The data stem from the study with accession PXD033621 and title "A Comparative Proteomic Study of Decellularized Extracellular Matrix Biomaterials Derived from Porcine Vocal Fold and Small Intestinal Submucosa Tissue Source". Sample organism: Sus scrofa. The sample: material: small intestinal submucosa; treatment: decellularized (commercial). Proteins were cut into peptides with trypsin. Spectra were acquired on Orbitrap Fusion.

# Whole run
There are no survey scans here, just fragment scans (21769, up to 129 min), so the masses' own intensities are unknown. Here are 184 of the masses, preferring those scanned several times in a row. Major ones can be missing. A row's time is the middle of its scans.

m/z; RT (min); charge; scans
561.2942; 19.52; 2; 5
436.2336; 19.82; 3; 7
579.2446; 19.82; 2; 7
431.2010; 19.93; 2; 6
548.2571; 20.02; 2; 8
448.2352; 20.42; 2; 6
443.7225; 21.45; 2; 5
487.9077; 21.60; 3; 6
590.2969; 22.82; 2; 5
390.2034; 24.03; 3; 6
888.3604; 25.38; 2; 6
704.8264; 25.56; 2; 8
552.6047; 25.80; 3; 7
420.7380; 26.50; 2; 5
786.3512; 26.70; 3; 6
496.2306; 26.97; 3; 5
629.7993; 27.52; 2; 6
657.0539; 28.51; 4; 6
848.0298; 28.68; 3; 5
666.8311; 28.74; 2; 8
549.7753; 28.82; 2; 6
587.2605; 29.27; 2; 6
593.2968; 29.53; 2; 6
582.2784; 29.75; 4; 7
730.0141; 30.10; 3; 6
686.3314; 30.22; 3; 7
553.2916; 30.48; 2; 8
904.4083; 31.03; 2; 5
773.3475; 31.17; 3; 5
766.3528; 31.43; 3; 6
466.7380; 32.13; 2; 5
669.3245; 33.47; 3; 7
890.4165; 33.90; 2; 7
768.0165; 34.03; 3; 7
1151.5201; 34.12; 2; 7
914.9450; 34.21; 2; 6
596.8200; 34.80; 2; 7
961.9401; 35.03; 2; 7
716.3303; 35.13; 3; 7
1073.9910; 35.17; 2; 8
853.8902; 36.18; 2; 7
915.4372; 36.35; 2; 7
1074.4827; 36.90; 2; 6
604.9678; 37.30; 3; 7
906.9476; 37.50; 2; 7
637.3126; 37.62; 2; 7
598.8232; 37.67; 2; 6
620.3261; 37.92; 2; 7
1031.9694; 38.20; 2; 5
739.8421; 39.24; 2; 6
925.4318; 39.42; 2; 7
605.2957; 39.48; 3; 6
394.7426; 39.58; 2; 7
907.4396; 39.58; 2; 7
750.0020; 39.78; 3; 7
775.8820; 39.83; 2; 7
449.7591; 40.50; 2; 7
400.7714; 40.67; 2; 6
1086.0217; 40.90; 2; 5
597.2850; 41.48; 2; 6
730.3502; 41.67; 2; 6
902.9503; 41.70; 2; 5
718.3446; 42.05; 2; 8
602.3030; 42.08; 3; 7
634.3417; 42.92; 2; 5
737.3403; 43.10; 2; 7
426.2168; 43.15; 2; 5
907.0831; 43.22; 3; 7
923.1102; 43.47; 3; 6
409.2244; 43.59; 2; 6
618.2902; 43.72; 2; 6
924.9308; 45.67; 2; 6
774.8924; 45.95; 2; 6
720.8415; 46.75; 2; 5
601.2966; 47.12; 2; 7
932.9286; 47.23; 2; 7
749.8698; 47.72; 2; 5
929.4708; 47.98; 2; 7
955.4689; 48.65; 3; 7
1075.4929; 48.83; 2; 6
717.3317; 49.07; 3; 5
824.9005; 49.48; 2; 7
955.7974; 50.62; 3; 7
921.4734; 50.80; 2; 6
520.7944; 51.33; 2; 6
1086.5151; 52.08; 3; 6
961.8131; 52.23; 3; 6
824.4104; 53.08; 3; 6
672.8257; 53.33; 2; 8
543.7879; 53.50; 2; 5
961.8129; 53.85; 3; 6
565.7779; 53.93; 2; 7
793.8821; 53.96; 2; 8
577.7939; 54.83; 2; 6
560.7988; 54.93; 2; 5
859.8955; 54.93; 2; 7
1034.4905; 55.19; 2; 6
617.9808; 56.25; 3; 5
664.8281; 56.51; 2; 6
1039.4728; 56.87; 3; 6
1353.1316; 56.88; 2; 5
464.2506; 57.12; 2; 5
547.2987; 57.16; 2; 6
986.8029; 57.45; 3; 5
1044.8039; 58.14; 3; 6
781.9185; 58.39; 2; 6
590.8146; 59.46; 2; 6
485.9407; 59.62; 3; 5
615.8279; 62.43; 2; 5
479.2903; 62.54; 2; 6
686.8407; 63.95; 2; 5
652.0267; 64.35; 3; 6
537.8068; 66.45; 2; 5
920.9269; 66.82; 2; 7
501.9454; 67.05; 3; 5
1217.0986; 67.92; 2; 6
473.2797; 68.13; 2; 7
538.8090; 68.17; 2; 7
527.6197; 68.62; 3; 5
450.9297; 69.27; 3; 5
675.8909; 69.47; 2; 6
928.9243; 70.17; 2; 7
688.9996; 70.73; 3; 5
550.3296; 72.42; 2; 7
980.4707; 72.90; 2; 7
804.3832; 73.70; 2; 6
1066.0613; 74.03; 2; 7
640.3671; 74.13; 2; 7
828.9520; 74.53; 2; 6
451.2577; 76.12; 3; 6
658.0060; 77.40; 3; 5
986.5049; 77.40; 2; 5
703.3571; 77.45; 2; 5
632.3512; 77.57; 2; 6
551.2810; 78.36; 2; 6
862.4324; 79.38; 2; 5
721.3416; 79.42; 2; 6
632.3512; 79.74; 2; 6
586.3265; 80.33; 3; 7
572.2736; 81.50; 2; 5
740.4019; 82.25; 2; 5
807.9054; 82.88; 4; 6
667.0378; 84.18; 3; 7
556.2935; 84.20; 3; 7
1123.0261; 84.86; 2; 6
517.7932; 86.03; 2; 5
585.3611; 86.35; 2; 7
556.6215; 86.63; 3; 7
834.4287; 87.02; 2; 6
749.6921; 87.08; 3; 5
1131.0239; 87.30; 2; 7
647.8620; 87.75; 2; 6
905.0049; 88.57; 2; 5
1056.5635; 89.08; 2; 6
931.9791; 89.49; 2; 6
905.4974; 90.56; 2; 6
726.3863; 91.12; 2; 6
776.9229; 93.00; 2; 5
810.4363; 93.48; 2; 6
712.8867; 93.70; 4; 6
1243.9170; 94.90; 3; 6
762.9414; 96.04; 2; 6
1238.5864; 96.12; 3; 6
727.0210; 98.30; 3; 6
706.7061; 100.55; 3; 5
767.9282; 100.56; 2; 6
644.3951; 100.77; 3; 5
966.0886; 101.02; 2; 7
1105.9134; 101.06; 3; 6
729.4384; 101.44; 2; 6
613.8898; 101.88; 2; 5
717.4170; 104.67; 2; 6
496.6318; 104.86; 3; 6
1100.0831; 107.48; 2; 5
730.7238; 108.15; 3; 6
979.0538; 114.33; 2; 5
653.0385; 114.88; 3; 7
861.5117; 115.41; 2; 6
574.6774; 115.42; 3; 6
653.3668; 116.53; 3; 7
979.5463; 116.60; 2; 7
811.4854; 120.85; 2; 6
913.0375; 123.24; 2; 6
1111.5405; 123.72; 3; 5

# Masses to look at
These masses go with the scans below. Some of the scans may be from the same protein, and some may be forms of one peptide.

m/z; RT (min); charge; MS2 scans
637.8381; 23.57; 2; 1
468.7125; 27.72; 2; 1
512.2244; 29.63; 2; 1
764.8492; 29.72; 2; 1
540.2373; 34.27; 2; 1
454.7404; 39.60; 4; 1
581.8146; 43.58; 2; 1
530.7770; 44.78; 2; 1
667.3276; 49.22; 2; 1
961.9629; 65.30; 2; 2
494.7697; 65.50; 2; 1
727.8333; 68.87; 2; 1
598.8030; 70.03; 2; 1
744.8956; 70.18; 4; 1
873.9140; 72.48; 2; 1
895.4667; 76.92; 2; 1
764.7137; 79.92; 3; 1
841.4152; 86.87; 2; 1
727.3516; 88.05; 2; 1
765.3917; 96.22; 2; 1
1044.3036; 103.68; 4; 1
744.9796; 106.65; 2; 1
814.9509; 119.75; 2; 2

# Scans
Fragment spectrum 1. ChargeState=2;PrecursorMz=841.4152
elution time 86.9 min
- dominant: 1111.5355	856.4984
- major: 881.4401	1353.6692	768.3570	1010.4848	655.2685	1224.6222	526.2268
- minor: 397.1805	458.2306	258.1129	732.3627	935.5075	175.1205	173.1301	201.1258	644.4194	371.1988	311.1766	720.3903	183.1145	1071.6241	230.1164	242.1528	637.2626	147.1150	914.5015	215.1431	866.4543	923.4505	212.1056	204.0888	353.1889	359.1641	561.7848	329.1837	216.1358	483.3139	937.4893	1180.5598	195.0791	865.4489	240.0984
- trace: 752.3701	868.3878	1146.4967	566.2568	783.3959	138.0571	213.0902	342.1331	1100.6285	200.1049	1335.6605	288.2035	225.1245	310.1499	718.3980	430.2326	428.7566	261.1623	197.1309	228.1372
Proposed sequence: VTQELTELIEESM[Dioxidation]K (probable, 90%)
Peak assignments: 1111.5355 = y9+, 881.4401 = y7+, 1353.6692 = y11+, 768.3570 = y6+, 1010.4848 = y8+, 655.2685 = y5+, 1224.6222 = y10+, 526.2268 = y4+, 397.1805 = y3+, 458.2306 = b4+, 258.1129 = int(QE), 732.3627 = y12-H2O++, 173.1301 = a2+, 201.1258 = b2+, 371.1988 = int(QEL), 311.1766 = b3-H2O+, 183.1145 = b2-H2O+, 230.1164 = int(TQ), 637.2626 = y5-H2O+, 147.1150 = y1+, 914.5015 = b8+, 215.1431 = int(LT), 212.1056 = int(TQ-H2O), 353.1889 = int(QEL-H2O), 359.1641 = int(TQE), 329.1837 = b3+, 783.3959 = b7-H2O+, 1335.6605 = y11-H2O+, 310.1499 = y2+, 430.2326 = a4+, 197.1309 = int(LT-H2O)

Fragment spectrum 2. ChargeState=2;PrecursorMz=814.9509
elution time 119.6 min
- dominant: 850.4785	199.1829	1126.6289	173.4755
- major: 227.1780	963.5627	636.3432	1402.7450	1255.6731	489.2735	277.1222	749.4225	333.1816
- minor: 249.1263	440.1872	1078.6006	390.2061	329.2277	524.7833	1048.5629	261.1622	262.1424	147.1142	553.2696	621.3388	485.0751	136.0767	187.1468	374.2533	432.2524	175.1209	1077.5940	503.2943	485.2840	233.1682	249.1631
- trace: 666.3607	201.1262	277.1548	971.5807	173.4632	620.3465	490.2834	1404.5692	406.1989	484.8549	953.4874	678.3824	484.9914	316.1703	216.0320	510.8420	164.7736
Proposed sequence: LLFEYLTLFGVADK (secure, 99%)
Peak assignments: 850.4785 = y8+, 199.1829 = a2+, 1126.6289 = y10+, 227.1780 = b2+, 963.5627 = y9+, 636.3432 = y6+, 1402.7450 = y12+, 1255.6731 = y11+, 489.2735 = y5+, 277.1222 = int(FE), 749.4225 = y7+, 333.1816 = y3+, 249.1263 = int(FE-CO), 440.1872 = int(FEY), 390.2061 = int(LFE), 261.1622 = int(LF), 262.1424 = y2+, 147.1142 = y1+, 553.2696 = int(LFEY), 136.0767 = Imm-Y, 432.2524 = y4+, 503.2943 = b4+, 485.2840 = b4-H2O+, 233.1682 = int(LF-CO), 666.3607 = b5+

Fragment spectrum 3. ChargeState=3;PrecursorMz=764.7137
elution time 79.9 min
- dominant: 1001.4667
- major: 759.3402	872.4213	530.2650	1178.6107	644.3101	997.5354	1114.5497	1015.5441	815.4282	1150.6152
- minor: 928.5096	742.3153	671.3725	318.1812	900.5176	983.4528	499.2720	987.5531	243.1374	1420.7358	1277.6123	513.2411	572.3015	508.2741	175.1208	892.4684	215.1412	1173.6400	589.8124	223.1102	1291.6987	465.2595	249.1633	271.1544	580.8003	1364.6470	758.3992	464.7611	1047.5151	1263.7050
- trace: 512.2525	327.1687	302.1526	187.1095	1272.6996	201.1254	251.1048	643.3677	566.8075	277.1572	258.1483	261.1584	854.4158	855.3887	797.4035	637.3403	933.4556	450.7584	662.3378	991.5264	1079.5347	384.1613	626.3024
Proposed sequence: GGRPGFVSGLSYLELDNPDGNK (secure, 99%)
Peak assignments: 1001.4667 = y9+, 759.3402 = y7+, 872.4213 = y8+, 530.2650 = y5+, 1178.6107 = b12+, 644.3101 = y6+, 997.5354 = b11-H2O+, 1114.5497 = y10+, 1015.5441 = b11+, 815.4282 = b9+, 1150.6152 = a12+, 928.5096 = b10+, 742.3153 = y7-NH3+, 671.3725 = b7+, 318.1812 = y3+, 900.5176 = a10+, 983.4528 = y9-H2O+, 499.2720 = b11-H2O++, 987.5531 = a11+, 243.1374 = int(LE), 1420.7358 = b14+, 1277.6123 = y11+, 513.2411 = y5-NH3+, 572.3015 = b6+, 508.2741 = b11++, 215.1412 = int(LE-CO), 589.8124 = b12++, 223.1102 = int(SY-CO), 1291.6987 = b13+, 465.2595 = b10++ iso1, 249.1633 = int(YL-CO), 271.1544 = b3+, 580.8003 = b12-H2O++, 1364.6470 = y12+, 758.3992 = b8+, 464.7611 = b10++, 1263.7050 = a13+, 512.2525 = y5-H2O+, 302.1526 = int(PGF), 187.1095 = int(VS), 201.1254 = int(LS), 251.1048 = int(SY), 277.1572 = int(YL), 258.1483 = int(SGL), 261.1584 = y2+, 854.4158 = y8-H2O+, 855.3887 = y8-NH3+, 797.4035 = b9-H2O+, 637.3403 = b13-H2O++, 626.3024 = y6-H2O+

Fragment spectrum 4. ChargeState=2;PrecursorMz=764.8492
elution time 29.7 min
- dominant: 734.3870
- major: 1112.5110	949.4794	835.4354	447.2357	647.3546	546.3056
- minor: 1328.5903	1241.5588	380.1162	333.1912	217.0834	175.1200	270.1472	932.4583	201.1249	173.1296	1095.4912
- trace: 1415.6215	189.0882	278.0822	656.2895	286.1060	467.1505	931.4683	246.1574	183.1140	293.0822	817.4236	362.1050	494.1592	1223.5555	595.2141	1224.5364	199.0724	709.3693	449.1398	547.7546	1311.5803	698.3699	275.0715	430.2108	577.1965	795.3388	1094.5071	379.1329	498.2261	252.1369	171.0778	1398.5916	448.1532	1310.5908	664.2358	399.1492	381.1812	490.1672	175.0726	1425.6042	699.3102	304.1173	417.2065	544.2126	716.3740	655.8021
Proposed sequence: LSSEM[Dioxidation]NTSTVNSAR (probable, 90%)
Peak assignments: 734.3870 = y7+, 1112.5110 = y10+, 949.4794 = y9+, 835.4354 = y8+, 447.2357 = y4+, 647.3546 = y6+, 546.3056 = y5+, 1328.5903 = y12+, 1241.5588 = y11+, 380.1162 = int(SEM[Dioxidation]), 333.1912 = y3+, 217.0834 = int(SE), 175.1200 = y1+, 270.1472 = b3-H2O+, 932.4583 = y9-NH3+, 201.1249 = b2+, 173.1296 = a2+, 1095.4912 = y10-NH3+, 1415.6215 = y13+, 189.0882 = int(TS), 278.0822 = int(M[Dioxidation]N), 656.2895 = y12-NH3++, 286.1060 = int(SSE-H2O), 467.1505 = int(SSEM[Dioxidation]), 931.4683 = y9-H2O+, 246.1574 = y2+, 183.1140 = b2-H2O+, 293.0822 = int(EM[Dioxidation]), 817.4236 = y8-H2O+, 362.1050 = int(SEM[Dioxidation]-H2O), 494.1592 = int(SEM[Dioxidation]N), 1223.5555 = y11-H2O+, 1224.5364 = y11-NH3+, 199.0724 = int(SE-H2O), 547.7546 = y10-H2O++, 275.0715 = int(EM[Dioxidation]-H2O), 430.2108 = y4-NH3+, 1094.5071 = y10-H2O+, 379.1329 = int(M[Dioxidation]NT), 171.0778 = int(TS-H2O), 1398.5916 = y13-NH3+, 175.0726 = int(SS), 699.3102 = y13-H2O++, 304.1173 = int(SSE), 417.2065 = b4+, 716.3740 = y7-H2O+

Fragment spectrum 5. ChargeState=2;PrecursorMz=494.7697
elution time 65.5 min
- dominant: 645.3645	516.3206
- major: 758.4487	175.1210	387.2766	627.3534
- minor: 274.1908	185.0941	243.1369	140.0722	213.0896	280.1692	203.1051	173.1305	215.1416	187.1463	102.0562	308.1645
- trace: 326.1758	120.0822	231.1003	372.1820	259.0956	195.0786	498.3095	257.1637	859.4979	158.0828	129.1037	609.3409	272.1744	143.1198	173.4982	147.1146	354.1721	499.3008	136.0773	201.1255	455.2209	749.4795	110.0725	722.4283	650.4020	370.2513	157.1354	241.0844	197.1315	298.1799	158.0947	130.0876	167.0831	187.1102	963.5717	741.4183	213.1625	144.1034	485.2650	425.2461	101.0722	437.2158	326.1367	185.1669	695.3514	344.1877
Proposed sequence: ETLEELVR (secure, 99%)
Peak assignments: 645.3645 = y5+, 516.3206 = y4+, 758.4487 = y6+, 175.1210 = y1+, 387.2766 = y3+, 627.3534 = y5-H2O+, 274.1908 = y2+, 243.1369 = int(LE), 213.0896 = b2-H2O+, 203.1051 = a2+, 215.1416 = int(TL), 187.1463 = int(TL-CO), 102.0562 = a1+, 326.1758 = b3-H2O+, 231.1003 = b2+, 372.1820 = int(LEE), 259.0956 = int(EE), 498.3095 = y4-H2O+, 257.1637 = y2-NH3+, 859.4979 = y7+, 354.1721 = int(LEE-H2O), 455.2209 = b4-H2O+, 370.2513 = y3-NH3+, 241.0844 = int(EE-H2O), 197.1315 = int(TL-H2O), 158.0947 = y1-NH3+, 741.4183 = y6-NH3+, 213.1625 = int(LV), 485.2650 = int(LEEL), 185.1669 = int(LV-CO), 344.1877 = b3+

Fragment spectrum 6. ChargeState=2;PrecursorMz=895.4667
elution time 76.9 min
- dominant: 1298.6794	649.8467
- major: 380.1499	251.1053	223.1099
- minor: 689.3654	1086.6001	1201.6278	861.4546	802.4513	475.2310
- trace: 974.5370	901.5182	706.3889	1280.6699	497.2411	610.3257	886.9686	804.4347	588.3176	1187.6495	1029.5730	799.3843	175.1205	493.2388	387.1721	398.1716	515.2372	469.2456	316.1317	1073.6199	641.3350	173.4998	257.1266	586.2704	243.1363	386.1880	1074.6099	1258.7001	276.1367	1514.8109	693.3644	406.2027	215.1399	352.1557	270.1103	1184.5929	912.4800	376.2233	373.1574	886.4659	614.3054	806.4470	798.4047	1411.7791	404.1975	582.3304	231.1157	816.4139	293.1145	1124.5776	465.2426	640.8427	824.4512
Proposed sequence: QFGAQANVIGPW[Dioxidation]IQTK (probable, 85%)
Peak assignments: 689.3654 = y5-H2O+, 861.4546 = y7+, 974.5370 = y8+, 886.9686 = precursor-NH3++, 804.4347 = y6+, 1187.6495 = y10+, 799.3843 = b8-NH3+, 387.1721 = b4-NH3+, 515.2372 = b5-NH3+, 316.1317 = b3-NH3+, 1073.6199 = y9+, 586.2704 = b6-NH3+, 386.1880 = b4-H2O+, 1258.7001 = y11+, 276.1367 = b2+, 1514.8109 = y14+, 912.4800 = b9-NH3+, 376.2233 = y3+, 886.4659 = precursor-H2O++, 798.4047 = b8-H2O+, 404.1975 = b4+, 816.4139 = b8+

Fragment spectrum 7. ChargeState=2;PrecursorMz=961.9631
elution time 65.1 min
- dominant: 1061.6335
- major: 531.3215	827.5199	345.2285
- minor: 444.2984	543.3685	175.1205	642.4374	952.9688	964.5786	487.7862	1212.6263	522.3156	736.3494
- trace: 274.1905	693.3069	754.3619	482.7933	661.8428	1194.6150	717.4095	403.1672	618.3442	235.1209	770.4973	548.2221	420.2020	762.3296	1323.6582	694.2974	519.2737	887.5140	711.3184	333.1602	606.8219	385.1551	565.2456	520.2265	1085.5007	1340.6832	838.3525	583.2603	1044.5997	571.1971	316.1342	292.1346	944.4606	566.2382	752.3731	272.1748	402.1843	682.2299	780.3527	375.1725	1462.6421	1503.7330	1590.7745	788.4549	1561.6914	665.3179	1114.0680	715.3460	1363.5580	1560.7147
Proposed sequence: QGFSYQC[Trioxidation]PHGQVVVAVR (probable, 90%)
Peak assignments: 1061.6335 = y10+, 531.3215 = y10++, 827.5199 = y8+, 345.2285 = y3+, 444.2984 = y4+, 543.3685 = y5+, 175.1205 = y1+, 642.4374 = y6+, 952.9688 = precursor-H2O++, 964.5786 = y9+, 1212.6263 = y11+, 274.1905 = y2+, 693.3069 = b6-H2O+, 482.7933 = y9++, 403.1672 = b4-NH3+, 618.3442 = int(PHGQVV), 235.1209 = int(PH), 770.4973 = y7+, 420.2020 = int(PHGQ), 1323.6582 = y12-NH3+, 694.2974 = b6-NH3+, 519.2737 = int(PHGQV), 711.3184 = b6+, 333.1602 = b3+, 606.8219 = y11++, 565.2456 = b5-H2O+, 1340.6832 = y12+, 583.2603 = b5+, 1044.5997 = y10-NH3+, 316.1342 = b3-NH3+, 292.1346 = int(YQ), 566.2382 = b5-NH3+, 752.3731 = y13++, 402.1843 = b4-H2O+, 1590.7745 = y14+, 1561.6914 = b14-NH3+, 1363.5580 = b12-NH3+, 1560.7147 = b14-H2O+

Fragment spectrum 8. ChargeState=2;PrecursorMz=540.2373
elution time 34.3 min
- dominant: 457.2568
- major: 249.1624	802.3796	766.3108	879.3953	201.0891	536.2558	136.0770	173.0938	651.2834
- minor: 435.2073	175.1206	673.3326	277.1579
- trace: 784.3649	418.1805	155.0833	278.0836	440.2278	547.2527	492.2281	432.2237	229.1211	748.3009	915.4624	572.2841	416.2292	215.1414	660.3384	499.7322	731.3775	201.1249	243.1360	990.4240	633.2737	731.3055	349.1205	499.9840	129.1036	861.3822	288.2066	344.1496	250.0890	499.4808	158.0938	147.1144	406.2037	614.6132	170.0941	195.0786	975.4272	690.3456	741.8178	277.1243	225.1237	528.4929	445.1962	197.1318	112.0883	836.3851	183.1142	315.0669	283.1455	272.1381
Proposed sequence: AELDDTPM[Dioxidation]R (probable, 85%)
Peak assignments: 766.3108 = y6+, 879.3953 = y7+, 201.0891 = b2+, 536.2558 = y4+, 173.0938 = a2+, 651.2834 = y5+, 435.2073 = y3+, 175.1206 = y1+, 418.1805 = y3-NH3+, 229.1211 = int(LD), 748.3009 = y6-H2O+, 215.1414 = int(EL-CO), 201.1249 = int(LD-CO), 243.1360 = int(EL), 990.4240 = y8-H2O+, 633.2737 = y5-H2O+, 861.3822 = y7-H2O+, 344.1496 = int(LDD), 158.0938 = y1-NH3+, 225.1237 = int(EL-H2O), 445.1962 = int(LDDT), 112.0883 = Imm-R-NH3

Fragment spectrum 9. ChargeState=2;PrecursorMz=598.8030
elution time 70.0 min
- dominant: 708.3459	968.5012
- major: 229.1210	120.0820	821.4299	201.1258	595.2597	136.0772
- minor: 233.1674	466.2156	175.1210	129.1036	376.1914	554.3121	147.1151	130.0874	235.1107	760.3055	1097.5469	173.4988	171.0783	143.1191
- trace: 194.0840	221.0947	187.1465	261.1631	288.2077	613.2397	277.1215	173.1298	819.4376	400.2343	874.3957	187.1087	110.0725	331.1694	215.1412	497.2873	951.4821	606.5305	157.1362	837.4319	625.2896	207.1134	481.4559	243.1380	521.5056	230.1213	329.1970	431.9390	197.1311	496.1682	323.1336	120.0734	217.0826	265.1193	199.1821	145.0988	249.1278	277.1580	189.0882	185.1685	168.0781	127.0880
Proposed sequence: VEFILEQM[Dioxidation]R (probable, 90%)
Peak assignments: 708.3459 = y5+, 968.5012 = y7+, 229.1210 = b2+, 120.0820 = Imm-F, 821.4299 = y6+, 201.1258 = a2+, 595.2597 = y4+, 233.1674 = int(FI-CO), 466.2156 = y3+, 175.1210 = y1+, 376.1914 = b3+, 1097.5469 = y8+, 261.1631 = int(FI), 277.1215 = int(EF), 215.1412 = int(LE-CO), 951.4821 = y7-NH3+, 243.1380 = int(LE), 249.1278 = int(EF-CO)

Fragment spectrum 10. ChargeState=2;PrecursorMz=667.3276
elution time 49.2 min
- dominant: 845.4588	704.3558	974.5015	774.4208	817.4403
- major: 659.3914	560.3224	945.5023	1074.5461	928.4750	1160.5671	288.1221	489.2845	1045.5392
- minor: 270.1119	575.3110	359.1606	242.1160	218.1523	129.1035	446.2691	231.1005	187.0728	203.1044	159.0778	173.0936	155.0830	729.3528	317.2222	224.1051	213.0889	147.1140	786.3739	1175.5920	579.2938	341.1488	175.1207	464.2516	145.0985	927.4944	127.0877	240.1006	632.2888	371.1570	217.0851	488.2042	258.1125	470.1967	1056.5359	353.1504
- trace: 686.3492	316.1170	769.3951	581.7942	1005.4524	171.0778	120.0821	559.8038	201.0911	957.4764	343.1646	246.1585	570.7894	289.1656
Proposed sequence: ASTEQIEEEVAK (secure, 99%)
Peak assignments: 704.3558 = y6+, 817.4403 = y7+, 945.5023 = y8+, 1074.5461 = y9+, 928.4750 = y8-NH3+, 575.3110 = y5+, 242.1160 = b3-H2O+, 218.1523 = y2+, 129.1035 = y1-H2O+, 446.2691 = y4+, 159.0778 = b2+, 317.2222 = y3+, 147.1140 = y1+, 1175.5920 = y10+, 579.2938 = y10-H2O++, 464.2516 = y8-H2O++, 927.4944 = y8-H2O+, 371.1570 = b4-H2O+, 1056.5359 = y9-H2O+, 686.3492 = y6-H2O+
Probably co-isolated: ATDAEADVASLNR, charge 2, m/z 666.82; its peaks: 173.0936 = b2+, 175.1207 = y1+, 288.1221 = b3+, 289.1656 = y2+, 359.1606 = b4+, 488.2042 = b5+, 489.2845 = y4+, 560.3224 = y5+, 659.3914 = y6+, 774.4208 = y7+, 845.4588 = y8+, 974.5015 = y9+, 1045.5392 = y10+, 1160.5671 = y11+

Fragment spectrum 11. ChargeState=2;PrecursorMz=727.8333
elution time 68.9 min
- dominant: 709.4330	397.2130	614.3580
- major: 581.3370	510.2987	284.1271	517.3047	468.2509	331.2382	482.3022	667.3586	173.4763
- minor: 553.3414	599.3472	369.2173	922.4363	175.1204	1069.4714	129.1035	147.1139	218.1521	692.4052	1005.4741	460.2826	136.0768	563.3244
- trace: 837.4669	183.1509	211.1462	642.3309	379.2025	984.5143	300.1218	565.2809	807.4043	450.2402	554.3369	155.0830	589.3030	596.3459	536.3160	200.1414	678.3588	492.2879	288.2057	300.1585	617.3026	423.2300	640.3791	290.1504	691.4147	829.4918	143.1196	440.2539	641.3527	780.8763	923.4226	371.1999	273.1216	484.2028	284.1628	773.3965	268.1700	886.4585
Proposed sequence: ASNIM[Oxidation]DELFQDR (probable, 90%)
Peak assignments: 922.4363 = y7+, 175.1204 = y1+, 1069.4714 = y8+, 1005.4741 = y8-CH4SO+, 565.2809 = y4+, 807.4043 = y6+, 678.3588 = y5+, 290.1504 = y2+, 273.1216 = b3+

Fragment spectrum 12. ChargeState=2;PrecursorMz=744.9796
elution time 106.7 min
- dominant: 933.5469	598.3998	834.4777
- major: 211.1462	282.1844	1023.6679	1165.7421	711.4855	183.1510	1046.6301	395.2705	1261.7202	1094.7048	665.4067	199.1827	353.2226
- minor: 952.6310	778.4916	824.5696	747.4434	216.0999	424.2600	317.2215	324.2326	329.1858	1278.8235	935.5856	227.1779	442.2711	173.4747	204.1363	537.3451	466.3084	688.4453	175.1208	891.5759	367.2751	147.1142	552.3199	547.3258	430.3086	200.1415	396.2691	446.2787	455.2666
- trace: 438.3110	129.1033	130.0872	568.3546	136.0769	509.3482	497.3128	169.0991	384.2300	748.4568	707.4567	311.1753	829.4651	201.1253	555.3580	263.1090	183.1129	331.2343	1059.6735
Proposed sequence: LPIAAAQILPALLGK (secure, 99%)
Peak assignments: 598.3998 = y6+, 211.1462 = b2+, 282.1844 = int(PIA), 1023.6679 = y10+, 1165.7421 = y12+, 711.4855 = y7+, 183.1510 = a2+, 395.2705 = b4+, 1094.7048 = y11+, 665.4067 = b7+, 353.2226 = int(PIAA), 952.6310 = y9+, 778.4916 = b8+, 824.5696 = y8+, 424.2600 = int(PIAAA), 317.2215 = y3+, 324.2326 = b3+, 1278.8235 = y13+, 204.1363 = y2+, 537.3451 = b6+, 466.3084 = b5+, 688.4453 = y14++, 891.5759 = b9+, 367.2751 = a4+, 147.1142 = y1+, 552.3199 = int(PIAAAQ), 430.3086 = y4+, 438.3110 = a5+, 129.1033 = y1-H2O+, 130.0872 = y1-NH3+, 509.3482 = a6+, 169.0991 = int(PA), 384.2300 = int(AAQI), 1059.6735 = b11+
Probably co-isolated: LISQIVSSITASLR, charge 2, m/z 744.44; its peaks: 175.1208 = y1+, 227.1779 = b2+, 442.2711 = b4+, 446.2787 = y4+, 547.3258 = y5+, 555.3580 = b5+, 747.4434 = y7+, 834.4777 = y8+, 933.5469 = y9+, 1046.6301 = y10+, 1261.7202 = y12+

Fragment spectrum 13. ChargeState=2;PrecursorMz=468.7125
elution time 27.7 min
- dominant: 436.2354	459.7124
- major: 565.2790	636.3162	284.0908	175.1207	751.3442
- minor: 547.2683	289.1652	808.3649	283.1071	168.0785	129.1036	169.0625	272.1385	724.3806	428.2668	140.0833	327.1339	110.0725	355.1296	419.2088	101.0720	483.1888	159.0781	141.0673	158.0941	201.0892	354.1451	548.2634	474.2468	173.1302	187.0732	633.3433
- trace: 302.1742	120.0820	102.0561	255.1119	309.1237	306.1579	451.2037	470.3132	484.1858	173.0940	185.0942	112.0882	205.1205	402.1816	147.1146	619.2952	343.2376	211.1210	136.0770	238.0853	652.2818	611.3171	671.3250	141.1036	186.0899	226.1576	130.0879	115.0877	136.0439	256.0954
Proposed sequence: QGDAEFNR (secure, 99%)
Peak assignments: 436.2354 = y3+, 459.7124 = precursor-H2O++, 565.2790 = y4+, 636.3162 = y5+, 284.0908 = b3-NH3+, 175.1207 = y1+, 751.3442 = y6+, 547.2683 = y4-H2O+, 289.1652 = y2+, 808.3649 = y7+, 283.1071 = b3-H2O+, 168.0785 = b2-H2O+, 169.0625 = b2-NH3+, 272.1385 = y2-NH3+, 355.1296 = b4-NH3+, 419.2088 = y3-NH3+, 101.0720 = a1+, 483.1888 = b5-H2O+, 159.0781 = int(DA-CO), 158.0941 = a2+, 201.0892 = int(AE), 354.1451 = b4-H2O+, 187.0732 = int(DA), 120.0820 = Imm-F, 102.0561 = Imm-E, 173.0940 = int(AE-CO), 112.0882 = Imm-R-NH3, 619.2952 = y5-NH3+, 186.0899 = b2+

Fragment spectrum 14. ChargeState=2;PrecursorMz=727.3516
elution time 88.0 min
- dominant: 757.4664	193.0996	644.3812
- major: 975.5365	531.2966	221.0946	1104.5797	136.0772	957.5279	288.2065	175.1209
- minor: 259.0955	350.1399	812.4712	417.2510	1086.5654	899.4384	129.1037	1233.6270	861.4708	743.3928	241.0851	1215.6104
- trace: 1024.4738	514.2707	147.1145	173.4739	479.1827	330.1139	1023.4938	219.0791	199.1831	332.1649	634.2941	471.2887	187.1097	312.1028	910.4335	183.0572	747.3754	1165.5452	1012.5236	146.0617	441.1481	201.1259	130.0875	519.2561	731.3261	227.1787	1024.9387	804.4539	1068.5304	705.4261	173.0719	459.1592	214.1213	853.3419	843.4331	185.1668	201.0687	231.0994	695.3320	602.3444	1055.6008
Proposed sequence: GYEEW[Dioxidation]LLNEIR (probable, 90%)
Peak assignments: 757.4664 = y6+, 193.0996 = a2+, 644.3812 = y5+, 975.5365 = y7+, 531.2966 = y4+, 221.0946 = b2+, 1104.5797 = y8+, 136.0772 = Imm-Y, 957.5279 = y7-H2O+, 288.2065 = y2+, 175.1209 = y1+, 259.0955 = int(EE), 350.1399 = b3+, 417.2510 = y3+, 1086.5654 = y8-H2O+, 1233.6270 = y9+, 241.0851 = int(EE-H2O), 1215.6104 = y9-H2O+, 514.2707 = y4-NH3+, 479.1827 = b4+, 199.1831 = int(LL-CO), 332.1649 = int(W[Dioxidation]L), 227.1787 = int(LL), 231.0994 = int(EE-CO)

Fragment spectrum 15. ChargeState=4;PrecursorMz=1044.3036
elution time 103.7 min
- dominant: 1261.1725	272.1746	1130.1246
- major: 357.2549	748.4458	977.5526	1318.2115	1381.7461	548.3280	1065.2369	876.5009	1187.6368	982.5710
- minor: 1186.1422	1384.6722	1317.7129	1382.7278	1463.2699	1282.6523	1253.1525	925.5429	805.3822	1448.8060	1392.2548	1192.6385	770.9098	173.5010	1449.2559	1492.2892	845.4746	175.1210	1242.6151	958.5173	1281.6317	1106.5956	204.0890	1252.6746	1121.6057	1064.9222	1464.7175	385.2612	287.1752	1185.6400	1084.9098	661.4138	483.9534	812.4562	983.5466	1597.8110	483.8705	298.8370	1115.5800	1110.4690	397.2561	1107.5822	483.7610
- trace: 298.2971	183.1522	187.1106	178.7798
Proposed sequence: TGKPLSVELGPGIM[Dioxidation]GAIFDGIQRPLSDISSQTQSIYIPR (probable, 85%)
Peak assignments: 1261.1725 = y22++, 272.1746 = y2+, 1130.1246 = y20++, 748.4458 = y6+, 977.5526 = y8+, 1318.2115 = y23++ iso1, 1381.7461 = y25++, 548.3280 = y4+, 876.5009 = y7+, 1187.6368 = y21++, 982.5710 = b10+, 1186.1422 = b23++ iso1, 1317.7129 = y23++, 1382.7278 = b27-H2O++, 1463.2699 = y26++, 925.5429 = b9+, 1192.6385 = y10+, 770.9098 = b16++, 175.1210 = y1+, 958.5173 = b19++, 1252.6746 = y22-NH3++, 1121.6057 = y31+++, 385.2612 = y3+, 287.1752 = b3+, 1185.6400 = b23++, 661.4138 = y5+, 812.4562 = b8+, 1107.5822 = b22++, 187.1106 = int(SV)

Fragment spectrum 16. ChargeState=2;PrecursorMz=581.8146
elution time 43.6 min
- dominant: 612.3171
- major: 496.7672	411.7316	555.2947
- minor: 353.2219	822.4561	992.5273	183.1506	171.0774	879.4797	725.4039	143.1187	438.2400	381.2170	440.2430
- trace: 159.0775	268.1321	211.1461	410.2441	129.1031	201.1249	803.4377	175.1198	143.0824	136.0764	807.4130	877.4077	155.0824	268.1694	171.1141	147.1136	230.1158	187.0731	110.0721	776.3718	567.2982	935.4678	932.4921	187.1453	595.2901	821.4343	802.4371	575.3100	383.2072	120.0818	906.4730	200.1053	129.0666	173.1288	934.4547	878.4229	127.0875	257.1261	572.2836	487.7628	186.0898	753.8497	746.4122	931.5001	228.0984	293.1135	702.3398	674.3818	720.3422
Proposed sequence: no confident match

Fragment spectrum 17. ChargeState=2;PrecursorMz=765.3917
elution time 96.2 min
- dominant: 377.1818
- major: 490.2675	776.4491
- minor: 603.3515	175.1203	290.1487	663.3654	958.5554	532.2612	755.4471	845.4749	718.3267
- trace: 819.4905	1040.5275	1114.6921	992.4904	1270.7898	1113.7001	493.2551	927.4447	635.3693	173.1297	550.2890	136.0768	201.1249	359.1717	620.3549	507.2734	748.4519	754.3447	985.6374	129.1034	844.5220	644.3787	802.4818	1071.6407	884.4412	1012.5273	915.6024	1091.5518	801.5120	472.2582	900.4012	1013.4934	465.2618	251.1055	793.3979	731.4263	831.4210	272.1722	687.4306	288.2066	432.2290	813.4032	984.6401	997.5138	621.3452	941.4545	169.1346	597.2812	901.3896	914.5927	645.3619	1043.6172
Proposed sequence: GVAGAHGLLC[Trioxidation]LLSDR (probable, 90%)
Peak assignments: 377.1818 = y3+, 490.2675 = y4+, 776.4491 = b9+, 603.3515 = y5+, 175.1203 = y1+, 290.1487 = y2+, 663.3654 = b8+, 1040.5275 = b11+, 493.2551 = b6+, 927.4447 = b10+, 635.3693 = a8+, 173.1297 = int(LS-CO), 201.1249 = int(LS), 359.1717 = y3-H2O+, 748.4519 = a9+, 754.3447 = y6+, 129.1034 = a2+, 1012.5273 = a11+, 472.2582 = y4-H2O+, 465.2618 = a6+

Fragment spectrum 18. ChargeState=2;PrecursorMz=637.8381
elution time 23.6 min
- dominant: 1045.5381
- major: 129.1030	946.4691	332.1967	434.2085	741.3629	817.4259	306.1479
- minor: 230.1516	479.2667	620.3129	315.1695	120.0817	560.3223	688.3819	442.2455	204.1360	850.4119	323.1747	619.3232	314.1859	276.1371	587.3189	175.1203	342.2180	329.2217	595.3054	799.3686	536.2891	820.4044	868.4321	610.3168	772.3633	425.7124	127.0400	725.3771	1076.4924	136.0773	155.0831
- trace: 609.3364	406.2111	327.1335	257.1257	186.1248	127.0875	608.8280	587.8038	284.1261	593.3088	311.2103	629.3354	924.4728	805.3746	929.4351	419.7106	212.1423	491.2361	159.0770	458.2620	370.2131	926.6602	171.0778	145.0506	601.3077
Proposed sequence: TKVEEQGSQLR (secure, 99%)
Peak assignments: 1045.5381 = y9+, 946.4691 = y8+, 817.4259 = y7+, 230.1516 = b2+, 560.3223 = y5+, 688.3819 = y6+, 587.3189 = y10++, 175.1203 = y1+, 329.2217 = b3+, 311.2103 = b3-H2O+, 629.3354 = precursor-NH3++, 929.4351 = y8-NH3+, 212.1423 = b2-H2O+, 458.2620 = b4+

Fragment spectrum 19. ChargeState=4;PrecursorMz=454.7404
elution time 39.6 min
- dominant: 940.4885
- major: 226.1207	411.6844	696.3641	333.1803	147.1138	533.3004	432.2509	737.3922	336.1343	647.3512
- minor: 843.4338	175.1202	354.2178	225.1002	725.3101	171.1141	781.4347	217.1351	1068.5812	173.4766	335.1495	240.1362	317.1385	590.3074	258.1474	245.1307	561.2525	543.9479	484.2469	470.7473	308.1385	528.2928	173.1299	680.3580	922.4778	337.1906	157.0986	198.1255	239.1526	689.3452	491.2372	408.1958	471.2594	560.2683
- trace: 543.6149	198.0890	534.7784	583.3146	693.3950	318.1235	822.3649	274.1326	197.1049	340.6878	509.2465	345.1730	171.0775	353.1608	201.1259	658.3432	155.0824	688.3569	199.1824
Proposed sequence: GLQSHPQKPFYTVGEK (secure, 99%)
Peak assignments: 940.4885 = y8+, 696.3641 = y6+, 333.1803 = y3+, 147.1138 = y1+, 533.3004 = y5+, 432.2509 = y4+, 647.3512 = y11++, 843.4338 = y7+, 354.2178 = int(PQK), 171.1141 = b2+, 1068.5812 = y9+, 335.1495 = int(QSH-H2O), 590.3074 = y10-NH3++, 258.1474 = y2-H2O+, 470.7473 = y8++, 922.4778 = y8-H2O+, 408.1958 = int(PFY), 509.2465 = int(PFYT), 353.1608 = int(QSH)

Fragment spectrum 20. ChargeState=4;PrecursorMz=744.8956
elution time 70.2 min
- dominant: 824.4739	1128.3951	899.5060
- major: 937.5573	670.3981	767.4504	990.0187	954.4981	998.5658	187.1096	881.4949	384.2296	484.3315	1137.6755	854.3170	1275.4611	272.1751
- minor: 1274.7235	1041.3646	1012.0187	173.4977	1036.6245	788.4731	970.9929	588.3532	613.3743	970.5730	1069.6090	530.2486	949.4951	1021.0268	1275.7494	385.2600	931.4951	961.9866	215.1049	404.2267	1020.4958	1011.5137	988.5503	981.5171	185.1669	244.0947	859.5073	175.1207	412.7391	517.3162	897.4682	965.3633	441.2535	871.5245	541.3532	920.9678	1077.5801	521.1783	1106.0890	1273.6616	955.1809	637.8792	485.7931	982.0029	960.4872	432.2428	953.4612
Proposed sequence: LGTIRPSSSVANM[Dioxidation]NEIHTVLGPGEVLPR (probable, 85%)
Peak assignments: 824.4739 = y8+, 899.5060 = b9+, 937.5573 = y9+, 670.3981 = y6+, 767.4504 = y7+, 990.0187 = y18++, 954.4981 = y17++, 998.5658 = b10+, 187.1096 = int(SV), 881.4949 = b9-H2O+, 384.2296 = y7++, 484.3315 = y4+, 1137.6755 = y11+, 272.1751 = y2+, 1274.7235 = y12+, 1012.0187 = b19-NH3++, 1036.6245 = y10+, 970.9929 = b18++, 613.3743 = y5+, 1069.6090 = b11+, 385.2600 = y3+, 961.9866 = b18-H2O++, 404.2267 = y8-NH3++, 1011.5137 = b19-H2O++, 244.0947 = int(NE), 175.1207 = y1+, 412.7391 = y8++, 897.4682 = y16++, 441.2535 = b9-H2O++, 541.3532 = b5+, 955.1809 = y27+++, 637.8792 = y12++

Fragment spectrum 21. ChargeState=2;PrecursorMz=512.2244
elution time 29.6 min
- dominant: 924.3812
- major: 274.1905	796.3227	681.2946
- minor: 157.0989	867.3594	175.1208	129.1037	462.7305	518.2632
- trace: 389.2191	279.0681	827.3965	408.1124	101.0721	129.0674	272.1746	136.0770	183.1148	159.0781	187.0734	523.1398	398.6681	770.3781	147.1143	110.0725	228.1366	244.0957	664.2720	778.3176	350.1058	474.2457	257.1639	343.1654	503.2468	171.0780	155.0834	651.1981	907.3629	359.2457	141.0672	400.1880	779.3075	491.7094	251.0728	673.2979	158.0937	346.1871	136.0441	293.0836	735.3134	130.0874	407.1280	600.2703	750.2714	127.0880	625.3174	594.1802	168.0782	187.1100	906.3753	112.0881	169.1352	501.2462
Proposed sequence: VGADM[Dioxidation]EDVR (probable, 90%)
Peak assignments: 924.3812 = y8+, 274.1905 = y2+, 796.3227 = y6+, 681.2946 = y5+, 157.0989 = b2+, 867.3594 = y7+, 175.1208 = y1+, 129.1037 = a2+, 518.2632 = y4+, 389.2191 = y3+, 279.0681 = int(DM[Dioxidation]), 408.1124 = int(DM[Dioxidation]E), 101.0721 = int(GA-CO), 129.0674 = int(GA), 159.0781 = int(AD-CO), 187.0734 = int(AD), 523.1398 = int(DM[Dioxidation]ED), 398.6681 = y6++, 228.1366 = b3+, 244.0957 = int(GAD), 664.2720 = y5-NH3+, 778.3176 = y6-H2O+, 350.1058 = int(ADM[Dioxidation]), 257.1639 = y2-NH3+, 343.1654 = b4+, 907.3629 = y8-NH3+, 251.0728 = int(DM[Dioxidation]-CO), 158.0937 = y1-NH3+, 293.0836 = int(M[Dioxidation]E), 407.1280 = int(GADM[Dioxidation]), 750.2714 = b7+, 906.3753 = y8-H2O+, 112.0881 = Imm-R-NH3

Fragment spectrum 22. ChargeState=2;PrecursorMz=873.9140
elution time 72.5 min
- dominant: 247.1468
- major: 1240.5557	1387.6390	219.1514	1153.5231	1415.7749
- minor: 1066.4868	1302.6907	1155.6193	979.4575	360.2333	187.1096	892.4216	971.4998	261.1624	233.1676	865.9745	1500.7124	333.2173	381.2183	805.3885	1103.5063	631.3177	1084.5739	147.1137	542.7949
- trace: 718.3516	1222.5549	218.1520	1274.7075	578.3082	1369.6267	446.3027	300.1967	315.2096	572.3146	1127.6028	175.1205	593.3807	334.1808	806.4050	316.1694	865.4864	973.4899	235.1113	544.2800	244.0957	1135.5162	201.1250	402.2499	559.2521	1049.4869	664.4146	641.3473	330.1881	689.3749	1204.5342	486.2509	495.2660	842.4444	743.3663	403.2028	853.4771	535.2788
Proposed sequence: VFIFSSSSSSSSYYAK (secure, 99%)
Peak assignments: 247.1468 = b2+, 1240.5557 = y12+, 1387.6390 = y13+, 219.1514 = a2+, 1153.5231 = y11+, 1066.4868 = y10+, 979.4575 = y9+, 360.2333 = b3+, 892.4216 = y8+, 261.1624 = int(FI), 233.1676 = int(FI-CO), 1500.7124 = y14+, 381.2183 = y3+, 805.3885 = y7+, 631.3177 = y5+, 147.1137 = y1+, 718.3516 = y6+, 1222.5549 = y12-H2O+, 218.1520 = y2+, 1369.6267 = y13-H2O+, 235.1113 = int(FS), 544.2800 = y4+, 1135.5162 = y11-H2O+, 201.1250 = y2-NH3+, 495.2660 = int(FIFS)

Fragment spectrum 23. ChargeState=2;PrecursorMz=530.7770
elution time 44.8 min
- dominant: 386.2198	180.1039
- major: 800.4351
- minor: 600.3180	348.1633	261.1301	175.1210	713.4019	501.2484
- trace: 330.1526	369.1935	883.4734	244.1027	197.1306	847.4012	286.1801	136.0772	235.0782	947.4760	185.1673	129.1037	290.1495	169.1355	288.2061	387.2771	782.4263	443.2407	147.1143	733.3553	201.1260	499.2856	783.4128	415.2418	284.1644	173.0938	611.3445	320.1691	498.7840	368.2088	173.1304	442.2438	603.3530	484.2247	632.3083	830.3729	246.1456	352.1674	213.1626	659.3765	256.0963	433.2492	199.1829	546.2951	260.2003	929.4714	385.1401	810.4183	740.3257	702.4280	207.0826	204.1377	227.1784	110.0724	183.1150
Proposed sequence: IM[Oxidation]SIVDPNR (secure, 99%)
Peak assignments: 386.2198 = y3+, 800.4351 = y7+, 600.3180 = y5+, 348.1633 = b3+, 261.1301 = b2+, 175.1210 = y1+, 713.4019 = y6+, 501.2484 = y4+, 330.1526 = b3-H2O+, 369.1935 = y3-NH3+, 883.4734 = y8-CH4SO+, 197.1306 = b2-CH4SO+, 235.0782 = int(M[Oxidation]S), 947.4760 = y8+, 185.1673 = int(IV-CO), 782.4263 = y7-H2O+, 443.2407 = b4-H2O+, 201.1260 = int(SI), 499.2856 = precursor-CH4SO++ iso1, 783.4128 = y7-NH3+, 284.1644 = b3-CH4SO+, 611.3445 = b6-CH4SO+, 320.1691 = a3+, 498.7840 = precursor-CH4SO++, 368.2088 = y3-H2O+, 173.1304 = int(SI-CO), 484.2247 = y4-NH3+, 213.1626 = int(IV), 929.4714 = y8-H2O+, 207.0826 = int(M[Oxidation]S-CO), 183.1150 = int(SI-H2O)

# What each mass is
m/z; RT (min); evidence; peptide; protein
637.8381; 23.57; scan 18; TKVEEQGSQLR; APOE
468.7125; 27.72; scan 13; QGDAEFNR; Alpha-actinin-4 isoform 1 (A0A481CHK3)
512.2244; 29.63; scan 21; VGADM[Dioxidation]EDVR; APOE
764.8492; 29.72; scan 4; LSSEM[Dioxidation]NTSTVNSAR; LMNB1
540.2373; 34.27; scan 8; AELDDTPM[Dioxidation]R; RRM domain-containing protein (A0A8D0NKF7)
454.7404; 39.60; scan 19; GLQSHPQKPFYTVGEK; C7
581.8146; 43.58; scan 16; unknown; -
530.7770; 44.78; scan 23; IM[Oxidation]SIVDPNR; a variant or close relative of Alpha-actinin-4 isoform 1 (A0A481CHK3)
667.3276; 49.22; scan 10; ASTEQIEEEVAK; HARS1
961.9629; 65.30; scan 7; QGFSYQC[Trioxidation]PHGQVVVAVR; DPT
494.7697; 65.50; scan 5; ETLEELVR; HARS1
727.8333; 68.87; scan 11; ASNIM[Oxidation]DELFQDR; CLU
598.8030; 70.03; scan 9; VEFILEQM[Dioxidation]R; PSMD12
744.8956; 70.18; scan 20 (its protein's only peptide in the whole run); LGTIRPSSSVANM[Dioxidation]NEIHTVLGPGEVLPR; Tubulointerstitial nephritis antigen-like isoform 1 (A0A480Z722) (rests on one peptide)
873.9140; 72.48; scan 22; VFIFSSSSSSSSYYAK; C7
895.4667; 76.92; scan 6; QFGAQANVIGPW[Dioxidation]IQTK; a variant or close relative of Alpha-actinin-4 isoform 1 (A0A481CHK3)
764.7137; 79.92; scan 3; GGRPGFVSGLSYLELDNPDGNK; C7
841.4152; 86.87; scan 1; VTQELTELIEESM[Dioxidation]K; APOE
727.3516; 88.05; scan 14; GYEEW[Dioxidation]LLNEIR; Alpha-actinin-4 isoform 1 (A0A481CHK3)
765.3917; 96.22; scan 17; GVAGAHGLLC[Trioxidation]LLSDR; GRHPR
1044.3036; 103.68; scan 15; TGKPLSVELGPGIM[Dioxidation]GAIFDGIQRPLSDISSQTQSIYIPR; ATP6V1A
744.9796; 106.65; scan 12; LPIAAAQILPALLGK; TCN1
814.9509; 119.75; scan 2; LLFEYLTLFGVADK; HARS1

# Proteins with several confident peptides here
- Scans 1, 18 and 21: 3 peptides of Apolipoprotein E (APOE, P18650). These scans cover residues 73-86, 121-129 and 258-268 of its 317 residues.
- Scans 2, 5 and 10: 3 peptides of Histidine--tRNA ligase, cytoplasmic (HARS1, A0A8D1BH34). These scans cover residues 5-12, 26-37 and 304-317 of its 536 residues.
- Scans 3, 19 and 22: 3 peptides of Complement component C7 (C7, Q9TUQ3). These scans cover residues 223-238, 379-400 and 639-654 of its 843 residues.
- Scans 6, 13, 14 and 23: 4 peptides of Alpha-actinin-4 isoform 1 (A0A481CHK3) or of its close relatives.